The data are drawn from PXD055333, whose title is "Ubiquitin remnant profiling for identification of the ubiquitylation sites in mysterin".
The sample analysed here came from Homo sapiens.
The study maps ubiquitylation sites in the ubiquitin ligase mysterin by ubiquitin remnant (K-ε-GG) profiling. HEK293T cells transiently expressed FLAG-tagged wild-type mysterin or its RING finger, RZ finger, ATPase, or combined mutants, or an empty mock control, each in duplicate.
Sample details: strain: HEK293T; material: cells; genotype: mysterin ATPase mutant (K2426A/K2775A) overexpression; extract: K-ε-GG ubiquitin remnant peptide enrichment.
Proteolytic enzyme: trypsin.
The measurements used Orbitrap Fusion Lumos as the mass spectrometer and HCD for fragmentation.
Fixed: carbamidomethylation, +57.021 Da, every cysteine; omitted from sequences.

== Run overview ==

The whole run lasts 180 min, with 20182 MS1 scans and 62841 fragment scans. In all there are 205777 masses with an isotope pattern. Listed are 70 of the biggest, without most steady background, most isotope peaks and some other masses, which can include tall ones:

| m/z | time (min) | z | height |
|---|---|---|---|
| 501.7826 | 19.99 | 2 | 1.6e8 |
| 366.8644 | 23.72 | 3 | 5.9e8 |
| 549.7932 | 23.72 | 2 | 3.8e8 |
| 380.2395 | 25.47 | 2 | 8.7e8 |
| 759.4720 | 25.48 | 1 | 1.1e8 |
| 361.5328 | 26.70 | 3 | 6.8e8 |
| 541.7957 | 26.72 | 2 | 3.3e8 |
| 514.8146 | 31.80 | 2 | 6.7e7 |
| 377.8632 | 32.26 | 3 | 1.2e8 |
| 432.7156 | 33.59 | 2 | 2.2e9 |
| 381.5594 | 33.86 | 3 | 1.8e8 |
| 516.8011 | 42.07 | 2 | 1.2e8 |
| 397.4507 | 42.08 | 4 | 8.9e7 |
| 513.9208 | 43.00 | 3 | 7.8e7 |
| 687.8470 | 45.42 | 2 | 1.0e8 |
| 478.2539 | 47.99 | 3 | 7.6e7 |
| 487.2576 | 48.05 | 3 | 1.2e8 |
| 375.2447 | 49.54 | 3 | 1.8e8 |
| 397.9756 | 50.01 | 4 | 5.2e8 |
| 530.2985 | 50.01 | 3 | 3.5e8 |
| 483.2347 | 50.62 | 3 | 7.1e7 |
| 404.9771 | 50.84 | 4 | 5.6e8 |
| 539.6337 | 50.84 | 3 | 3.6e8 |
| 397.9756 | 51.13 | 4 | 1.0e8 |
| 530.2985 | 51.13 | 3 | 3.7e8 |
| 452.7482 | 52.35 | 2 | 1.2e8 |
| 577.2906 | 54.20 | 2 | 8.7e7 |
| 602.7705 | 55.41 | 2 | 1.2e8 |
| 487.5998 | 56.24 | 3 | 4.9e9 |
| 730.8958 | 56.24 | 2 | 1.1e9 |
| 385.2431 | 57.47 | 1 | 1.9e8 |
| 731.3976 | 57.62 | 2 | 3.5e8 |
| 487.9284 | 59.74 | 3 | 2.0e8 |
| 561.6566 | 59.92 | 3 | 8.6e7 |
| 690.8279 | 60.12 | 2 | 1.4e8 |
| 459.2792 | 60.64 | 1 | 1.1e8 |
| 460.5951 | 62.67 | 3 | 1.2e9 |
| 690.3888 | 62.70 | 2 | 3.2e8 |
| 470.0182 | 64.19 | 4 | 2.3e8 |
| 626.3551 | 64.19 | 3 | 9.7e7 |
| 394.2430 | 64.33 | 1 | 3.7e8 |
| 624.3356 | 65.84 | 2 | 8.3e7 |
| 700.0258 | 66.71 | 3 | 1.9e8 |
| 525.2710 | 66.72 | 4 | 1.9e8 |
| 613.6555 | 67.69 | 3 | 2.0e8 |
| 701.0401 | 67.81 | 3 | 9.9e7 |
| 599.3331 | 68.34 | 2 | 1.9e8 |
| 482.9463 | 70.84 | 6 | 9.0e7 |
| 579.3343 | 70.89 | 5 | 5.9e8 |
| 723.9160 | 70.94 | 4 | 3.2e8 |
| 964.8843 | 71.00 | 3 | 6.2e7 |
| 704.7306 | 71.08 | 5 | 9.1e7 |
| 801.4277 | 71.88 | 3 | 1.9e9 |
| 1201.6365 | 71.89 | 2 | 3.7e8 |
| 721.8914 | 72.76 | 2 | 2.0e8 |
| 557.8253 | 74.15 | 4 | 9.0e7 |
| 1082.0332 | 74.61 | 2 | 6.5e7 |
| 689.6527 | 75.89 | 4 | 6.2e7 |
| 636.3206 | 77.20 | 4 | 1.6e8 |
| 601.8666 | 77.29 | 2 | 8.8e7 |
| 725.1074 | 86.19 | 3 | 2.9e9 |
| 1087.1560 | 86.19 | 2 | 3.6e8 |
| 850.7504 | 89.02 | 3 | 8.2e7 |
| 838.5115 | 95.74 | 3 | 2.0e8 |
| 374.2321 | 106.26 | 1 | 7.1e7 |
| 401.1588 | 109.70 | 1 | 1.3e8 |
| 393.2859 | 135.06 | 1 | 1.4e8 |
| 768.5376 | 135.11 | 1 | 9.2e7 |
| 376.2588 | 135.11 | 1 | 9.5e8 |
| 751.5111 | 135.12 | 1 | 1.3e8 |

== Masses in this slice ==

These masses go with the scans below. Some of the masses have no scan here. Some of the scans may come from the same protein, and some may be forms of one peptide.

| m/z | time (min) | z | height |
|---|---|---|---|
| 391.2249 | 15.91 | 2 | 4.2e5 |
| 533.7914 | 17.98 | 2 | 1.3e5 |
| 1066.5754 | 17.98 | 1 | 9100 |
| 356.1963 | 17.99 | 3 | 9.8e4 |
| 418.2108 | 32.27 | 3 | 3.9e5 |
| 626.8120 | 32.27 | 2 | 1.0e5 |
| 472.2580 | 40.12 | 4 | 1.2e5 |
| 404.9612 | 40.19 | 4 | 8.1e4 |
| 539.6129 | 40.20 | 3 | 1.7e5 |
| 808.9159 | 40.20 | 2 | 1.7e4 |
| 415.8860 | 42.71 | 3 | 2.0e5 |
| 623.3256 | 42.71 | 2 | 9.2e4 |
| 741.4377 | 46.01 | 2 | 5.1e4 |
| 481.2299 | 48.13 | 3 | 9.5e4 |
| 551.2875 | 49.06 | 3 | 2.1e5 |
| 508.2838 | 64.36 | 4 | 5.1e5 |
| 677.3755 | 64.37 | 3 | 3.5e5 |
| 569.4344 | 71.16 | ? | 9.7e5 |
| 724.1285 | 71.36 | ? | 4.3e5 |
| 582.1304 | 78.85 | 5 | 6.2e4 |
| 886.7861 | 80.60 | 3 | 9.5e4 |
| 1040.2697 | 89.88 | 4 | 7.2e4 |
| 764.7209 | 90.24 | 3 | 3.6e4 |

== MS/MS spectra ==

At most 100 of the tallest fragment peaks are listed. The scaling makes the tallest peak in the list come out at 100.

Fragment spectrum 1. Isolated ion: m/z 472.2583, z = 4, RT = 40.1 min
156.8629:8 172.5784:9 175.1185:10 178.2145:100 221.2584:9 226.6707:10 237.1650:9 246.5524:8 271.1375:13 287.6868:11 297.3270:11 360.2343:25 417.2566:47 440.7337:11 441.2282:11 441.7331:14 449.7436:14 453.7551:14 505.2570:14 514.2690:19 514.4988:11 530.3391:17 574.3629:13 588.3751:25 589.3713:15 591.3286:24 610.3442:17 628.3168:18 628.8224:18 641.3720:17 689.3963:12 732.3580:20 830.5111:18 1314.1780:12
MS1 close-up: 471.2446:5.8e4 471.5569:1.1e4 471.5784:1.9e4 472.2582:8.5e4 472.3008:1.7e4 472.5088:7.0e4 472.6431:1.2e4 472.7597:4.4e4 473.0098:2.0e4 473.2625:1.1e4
Proposed peptide: LRNEKEQELDTLK(+114.04)R
Assignment confidence: 99%
Not ruled out: -
Source protein: DNA topoisomerase 2-alpha (TOP2A, P11388)
Interpreted peaks: y1 = 175.1185; y2 = 417.2566; y3 = 530.3391; b5 = 641.3720; b7++ = 449.7436; b10++ = 628.3168; b7-H2O++ = 440.7337; b7-NH3++ = 441.2282; b8-H2O++ = 505.2570; b10++ isotope = 628.8224

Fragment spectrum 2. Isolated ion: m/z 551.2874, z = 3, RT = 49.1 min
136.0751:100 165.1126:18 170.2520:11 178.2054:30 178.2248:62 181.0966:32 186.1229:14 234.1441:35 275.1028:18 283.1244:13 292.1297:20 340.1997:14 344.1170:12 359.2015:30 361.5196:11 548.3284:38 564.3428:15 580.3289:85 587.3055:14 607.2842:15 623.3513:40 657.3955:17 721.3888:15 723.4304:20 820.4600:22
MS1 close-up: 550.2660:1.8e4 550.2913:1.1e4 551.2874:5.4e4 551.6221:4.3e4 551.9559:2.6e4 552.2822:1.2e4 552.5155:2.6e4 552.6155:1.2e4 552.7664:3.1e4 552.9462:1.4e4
Proposed peptide: YQSNPK(+114.04)VM(+15.99)NLISK
Assignment confidence: 90%
Not ruled out: -
Source protein: Hsc70-interacting protein (ST13, P50502) (or a close relative)
Interpreted peaks: y2 = 234.1441; y6 = 721.3888; y7 = 820.4600; y9++ = 580.3289; b2 = 292.1297; y3-H2O++ = 165.1126; y6-CH4SO = 657.3955; y9-CH4SO++ = 548.3284; b2-NH3 = 275.1028; internal-PK(+114.04) = 340.1997; Imm-Y = 136.0751

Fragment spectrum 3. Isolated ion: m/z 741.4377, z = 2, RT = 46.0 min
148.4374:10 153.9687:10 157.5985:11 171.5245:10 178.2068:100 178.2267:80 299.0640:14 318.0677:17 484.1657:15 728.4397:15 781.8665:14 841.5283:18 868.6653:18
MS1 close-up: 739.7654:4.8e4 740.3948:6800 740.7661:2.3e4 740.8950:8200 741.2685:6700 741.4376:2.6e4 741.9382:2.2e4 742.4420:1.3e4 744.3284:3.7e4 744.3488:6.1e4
Proposed peptide: IDGK(+114.04)IIIENKPK
Assignment confidence: 55%
Not ruled out: -
Source protein: DNA topoisomerase 2-alpha (TOP2A, P11388), if the peptide is right
Interpreted peaks: y6 = 728.4397; y7 = 841.5283

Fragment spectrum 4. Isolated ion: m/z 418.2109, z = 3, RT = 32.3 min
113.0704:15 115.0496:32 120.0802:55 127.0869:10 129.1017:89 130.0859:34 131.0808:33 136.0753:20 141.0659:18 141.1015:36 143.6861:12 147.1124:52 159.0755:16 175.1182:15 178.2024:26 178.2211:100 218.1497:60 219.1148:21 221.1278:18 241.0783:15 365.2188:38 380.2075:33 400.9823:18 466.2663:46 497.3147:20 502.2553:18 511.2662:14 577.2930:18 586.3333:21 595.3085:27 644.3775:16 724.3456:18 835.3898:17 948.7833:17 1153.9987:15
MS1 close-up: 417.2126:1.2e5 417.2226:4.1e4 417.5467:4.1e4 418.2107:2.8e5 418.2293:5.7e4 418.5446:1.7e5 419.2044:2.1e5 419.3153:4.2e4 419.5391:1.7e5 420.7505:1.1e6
Proposed peptide: GTK(+114.04)QEETFAK
Assignment confidence: 99%
Not ruled out: -
Source protein: DNA repair protein complementing XP-C cells (XPC, Q01831)
Interpreted peaks: y1 = 147.1124; y2 = 218.1497; y3 = 365.2188; y4 = 466.2663; y5 = 595.3085; y6 = 724.3456; b2 = 159.0755; y1-H2O = 129.1017; y1-NH3 = 130.0859; y5-H2O = 577.2930; y7-NH3 = 835.3898; b2-H2O = 141.0659; b4-H2O = 511.2662; a2 = 131.0808; internal-FA = 219.1148; Imm-F = 120.0802

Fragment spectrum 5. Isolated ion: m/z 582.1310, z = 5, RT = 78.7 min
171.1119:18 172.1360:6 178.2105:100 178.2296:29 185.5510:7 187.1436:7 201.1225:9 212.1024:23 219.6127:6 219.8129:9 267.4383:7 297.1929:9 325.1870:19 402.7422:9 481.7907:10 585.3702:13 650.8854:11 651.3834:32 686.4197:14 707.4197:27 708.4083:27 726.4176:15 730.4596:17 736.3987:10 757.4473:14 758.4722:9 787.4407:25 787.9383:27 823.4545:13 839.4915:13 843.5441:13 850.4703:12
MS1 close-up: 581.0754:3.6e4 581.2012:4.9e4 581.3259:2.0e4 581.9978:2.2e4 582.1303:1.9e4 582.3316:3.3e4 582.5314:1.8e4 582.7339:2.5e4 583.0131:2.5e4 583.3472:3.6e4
Proposed peptide: unidentified

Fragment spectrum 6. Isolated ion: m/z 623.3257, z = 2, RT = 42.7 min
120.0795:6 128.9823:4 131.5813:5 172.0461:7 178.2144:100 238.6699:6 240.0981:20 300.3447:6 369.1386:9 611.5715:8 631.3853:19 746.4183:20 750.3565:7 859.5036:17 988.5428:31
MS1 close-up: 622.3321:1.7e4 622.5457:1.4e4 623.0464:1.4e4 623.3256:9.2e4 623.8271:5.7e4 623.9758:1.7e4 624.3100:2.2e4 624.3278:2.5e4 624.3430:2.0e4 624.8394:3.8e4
Proposed peptide: EQELDTLK(+114.04)R
Assignment confidence: 99%
Not ruled out: -
Source protein: DNA topoisomerase 2-alpha (TOP2A, P11388)
Interpreted peaks: y4 = 631.3853; y5 = 746.4183; y6 = 859.5036; y7 = 988.5428; b2-H2O = 240.0981; b3-H2O = 369.1386

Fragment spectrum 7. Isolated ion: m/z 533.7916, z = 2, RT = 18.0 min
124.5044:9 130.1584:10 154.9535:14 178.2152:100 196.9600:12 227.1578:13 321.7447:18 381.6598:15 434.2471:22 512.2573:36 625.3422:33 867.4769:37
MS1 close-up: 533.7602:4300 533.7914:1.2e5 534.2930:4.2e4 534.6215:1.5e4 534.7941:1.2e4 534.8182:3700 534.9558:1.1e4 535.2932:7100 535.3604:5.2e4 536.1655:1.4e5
Proposed peptide: AQK(+114.04)IAEHR
Assignment confidence: 90%
Not ruled out: -
Source protein: Hsc70-interacting protein (ST13, P50502)
Interpreted peaks: y4 = 512.2573; y5 = 625.3422; y6 = 867.4769; y6++ = 434.2471

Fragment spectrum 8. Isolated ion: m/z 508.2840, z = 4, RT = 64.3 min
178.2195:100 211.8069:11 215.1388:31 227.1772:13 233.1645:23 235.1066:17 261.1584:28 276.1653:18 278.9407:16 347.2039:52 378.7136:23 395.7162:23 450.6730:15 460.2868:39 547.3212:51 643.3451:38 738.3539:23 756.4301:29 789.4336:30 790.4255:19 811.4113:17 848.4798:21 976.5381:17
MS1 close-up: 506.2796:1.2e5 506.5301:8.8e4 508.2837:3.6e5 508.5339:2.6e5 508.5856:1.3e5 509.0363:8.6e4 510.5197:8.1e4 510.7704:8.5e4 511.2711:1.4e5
Proposed peptide: LEELKESILADK(+114.04)SLATR
Assignment confidence: 85%
Not ruled out: -
Source protein: 26S proteasome non-ATPase regulatory subunit 10 (PSMD10, O75832)
Interpreted peaks: y2 = 276.1653; y3 = 347.2039; y4 = 460.2868; y5 = 547.3212; b7-H2O = 811.4113; a2 = 215.1388

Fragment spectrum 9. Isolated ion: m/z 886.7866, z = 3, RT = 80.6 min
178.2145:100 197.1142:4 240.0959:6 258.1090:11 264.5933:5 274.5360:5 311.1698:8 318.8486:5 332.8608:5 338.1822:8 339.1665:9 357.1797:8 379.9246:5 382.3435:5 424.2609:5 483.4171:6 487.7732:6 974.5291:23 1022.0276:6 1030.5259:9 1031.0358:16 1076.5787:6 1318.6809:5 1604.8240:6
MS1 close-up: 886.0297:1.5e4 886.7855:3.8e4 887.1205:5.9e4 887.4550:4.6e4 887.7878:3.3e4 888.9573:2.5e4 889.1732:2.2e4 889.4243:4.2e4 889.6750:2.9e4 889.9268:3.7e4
Proposed peptide: EQVLEPMLNGTEK(+114.04)TPPLITDYR
Assignment confidence: 90%
Not ruled out: -
Source protein: DNA topoisomerase 2-alpha (TOP2A, P11388)
Interpreted peaks: y2 = 338.1822; y8 = 974.5291; y8++ = 487.7732; y13 = 1604.8240; y17++ = 1030.5259; b2 = 258.1090; b3 = 357.1797; y17-NH3++ = 1022.0276; b2-H2O = 240.0959; b3-H2O = 339.1665; y17++ isotope = 1031.0358

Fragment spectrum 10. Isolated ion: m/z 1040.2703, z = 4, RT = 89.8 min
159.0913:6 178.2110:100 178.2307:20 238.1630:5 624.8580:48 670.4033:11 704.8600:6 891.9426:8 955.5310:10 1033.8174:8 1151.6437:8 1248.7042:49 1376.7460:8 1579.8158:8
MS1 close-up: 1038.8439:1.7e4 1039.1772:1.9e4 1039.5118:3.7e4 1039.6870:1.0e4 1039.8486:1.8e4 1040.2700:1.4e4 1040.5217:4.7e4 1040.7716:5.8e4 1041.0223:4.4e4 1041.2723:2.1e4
Proposed peptide: LAEPQLREENDLGLFGYWQTEEYQPPVAVDGK(+114.04)VPR
Assignment confidence: 60%
Not ruled out: -
Source protein: DNA repair protein complementing XP-C cells (XPC, Q01831), if the peptide is right
Interpreted peaks: y5 = 670.4033; y8 = 955.5310; y10 = 1151.6437; y11 = 1248.7042; y11++ = 624.8580; y12 = 1376.7460; b12++ = 704.8600; b16++ = 891.9426; Imm-W = 159.0913

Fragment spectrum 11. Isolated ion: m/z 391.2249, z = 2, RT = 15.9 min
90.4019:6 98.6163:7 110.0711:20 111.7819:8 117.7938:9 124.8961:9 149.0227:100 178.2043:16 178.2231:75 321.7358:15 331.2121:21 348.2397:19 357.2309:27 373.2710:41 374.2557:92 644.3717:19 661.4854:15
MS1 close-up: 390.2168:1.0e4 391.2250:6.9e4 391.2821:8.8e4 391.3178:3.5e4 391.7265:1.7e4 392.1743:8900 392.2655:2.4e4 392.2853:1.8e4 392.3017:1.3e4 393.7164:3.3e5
Proposed peptide: unassigned

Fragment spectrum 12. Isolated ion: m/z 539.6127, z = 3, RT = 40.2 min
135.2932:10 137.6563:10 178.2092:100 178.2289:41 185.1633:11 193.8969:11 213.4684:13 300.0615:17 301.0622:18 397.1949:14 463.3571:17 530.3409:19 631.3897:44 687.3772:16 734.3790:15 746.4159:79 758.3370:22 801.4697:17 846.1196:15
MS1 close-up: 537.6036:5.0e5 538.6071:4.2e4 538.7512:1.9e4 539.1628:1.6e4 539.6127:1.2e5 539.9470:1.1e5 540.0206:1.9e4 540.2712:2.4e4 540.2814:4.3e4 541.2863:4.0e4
Proposed peptide: NEKEQELDTLK(+114.04)R
Assignment confidence: 90%
Not ruled out: -
Source protein: DNA topoisomerase 2-alpha (TOP2A, P11388)
Interpreted peaks: y3 = 530.3409; y4 = 631.3897; y5 = 746.4159; y10++ = 687.3772; b6 = 758.3370

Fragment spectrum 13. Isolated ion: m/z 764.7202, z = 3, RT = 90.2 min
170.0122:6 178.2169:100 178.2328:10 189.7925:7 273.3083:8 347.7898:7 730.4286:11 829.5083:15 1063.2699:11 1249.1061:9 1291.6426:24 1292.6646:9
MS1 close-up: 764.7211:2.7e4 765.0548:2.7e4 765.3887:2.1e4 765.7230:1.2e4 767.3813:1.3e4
Proposed peptide: ATMDAGK(+114.04)LVSDEMVVELIEK
Assignment confidence: 60%
Not ruled out: -
Source protein: Adenylate kinase 2, mitochondrial (AK2, P54819), if the peptide is right
Interpreted peaks: y6 = 730.4286; y7 = 829.5083; y11 = 1291.6426

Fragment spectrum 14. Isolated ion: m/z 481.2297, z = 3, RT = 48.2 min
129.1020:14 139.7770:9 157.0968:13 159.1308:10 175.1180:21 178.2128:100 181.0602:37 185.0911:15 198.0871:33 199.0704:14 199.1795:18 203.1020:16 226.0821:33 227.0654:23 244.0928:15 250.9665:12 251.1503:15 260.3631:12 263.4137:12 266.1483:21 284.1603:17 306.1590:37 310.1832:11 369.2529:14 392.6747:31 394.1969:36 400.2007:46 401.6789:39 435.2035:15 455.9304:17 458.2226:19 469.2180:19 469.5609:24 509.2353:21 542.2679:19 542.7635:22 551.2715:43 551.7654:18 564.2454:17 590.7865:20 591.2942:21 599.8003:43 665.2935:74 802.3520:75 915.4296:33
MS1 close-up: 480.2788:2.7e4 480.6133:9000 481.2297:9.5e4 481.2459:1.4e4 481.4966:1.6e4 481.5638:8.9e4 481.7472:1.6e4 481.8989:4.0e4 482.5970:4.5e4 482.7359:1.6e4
Proposed peptide: QDPSVLHTEEMR
Assignment confidence: 99%
Not ruled out: -
Source protein: Hsc70-interacting protein (ST13, P50502) (or a close relative)
Interpreted peaks: y1 = 175.1180; y2 = 306.1590; y3 = 435.2035; y4 = 564.2454; y5 = 665.2935; y6 = 802.3520; y6++ = 401.6789; y7 = 915.4296; y7++ = 458.2226; y9++ = 551.2715; y10++ = 599.8003; y10+++ = 400.2007; b2 = 244.0928; y6-H2O++ = 392.6747; y9-H2O++ = 542.2679; y9-NH3++ = 542.7635; y10-H2O++ = 590.7865; b2-H2O = 226.0821; b2-NH3 = 227.0654; b5-H2O = 509.2353; internal-PS-CO = 157.0968; internal-PS = 185.0911; internal-LH = 251.1503; internal-PSV-H2O = 266.1483; internal-PSV = 284.1603

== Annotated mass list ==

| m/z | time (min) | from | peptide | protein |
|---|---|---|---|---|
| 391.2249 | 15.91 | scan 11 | unlabelled | - |
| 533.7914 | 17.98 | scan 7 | AQK(+114.04)IAEHR | ST13 |
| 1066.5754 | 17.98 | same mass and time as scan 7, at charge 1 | AQK(+114.04)IAEHR | ST13 |
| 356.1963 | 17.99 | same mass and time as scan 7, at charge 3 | AQK(+114.04)IAEHR | ST13 |
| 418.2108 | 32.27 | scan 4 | GTK(+114.04)QEETFAK | XPC |
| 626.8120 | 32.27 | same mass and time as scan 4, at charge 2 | GTK(+114.04)QEETFAK | XPC |
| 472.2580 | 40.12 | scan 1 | LRNEKEQELDTLK(+114.04)R | TOP2A |
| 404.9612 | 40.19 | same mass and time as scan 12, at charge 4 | NEKEQELDTLK(+114.04)R | TOP2A |
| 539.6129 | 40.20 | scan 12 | NEKEQELDTLK(+114.04)R | TOP2A |
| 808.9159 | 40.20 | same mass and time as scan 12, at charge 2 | NEKEQELDTLK(+114.04)R | TOP2A |
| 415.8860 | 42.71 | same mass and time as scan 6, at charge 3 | EQELDTLK(+114.04)R | TOP2A |
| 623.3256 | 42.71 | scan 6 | EQELDTLK(+114.04)R | TOP2A |
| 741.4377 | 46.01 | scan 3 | IDGK(+114.04)IIIENKPK (uncertain) | TOP2A, if the peptide is right |
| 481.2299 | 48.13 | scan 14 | QDPSVLHTEEMR | ST13 (or a close relative) |
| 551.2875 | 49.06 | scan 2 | YQSNPK(+114.04)VM(+15.99)NLISK | ST13 (or a close relative) |
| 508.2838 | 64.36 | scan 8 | LEELKESILADK(+114.04)SLATR | PSMD10 |
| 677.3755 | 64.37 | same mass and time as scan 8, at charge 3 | LEELKESILADK(+114.04)SLATR | PSMD10 |
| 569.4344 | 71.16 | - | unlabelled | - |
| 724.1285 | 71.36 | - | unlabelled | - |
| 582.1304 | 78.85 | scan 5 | unlabelled | - |
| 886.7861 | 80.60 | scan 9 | EQVLEPMLNGTEK(+114.04)TPPLITDYR | TOP2A |
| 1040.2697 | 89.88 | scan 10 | LAEPQLREENDLGLFGYWQTEEYQPPVAVDGK(+114.04)VPR (uncertain) | XPC, if the peptide is right |
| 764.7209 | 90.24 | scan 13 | ATMDAGK(+114.04)LVSDEMVVELIEK (uncertain) | AK2, if the peptide is right |

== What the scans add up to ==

- Scans 1, 6, 9 and 12: 4 peptides of DNA topoisomerase 2-alpha (TOP2A, P11388). These scans cover residues 937-958 and 1147-1160 of its 1531 residues. Scan 3 may belong here too.
- Scans 2, 7 and 14: 3 peptides of Hsc70-interacting protein (ST13, P50502). These scans cover residues 18-29, 228-235 and 348-360 of its 369 residues. 2 of the peptides could also come from a close relative.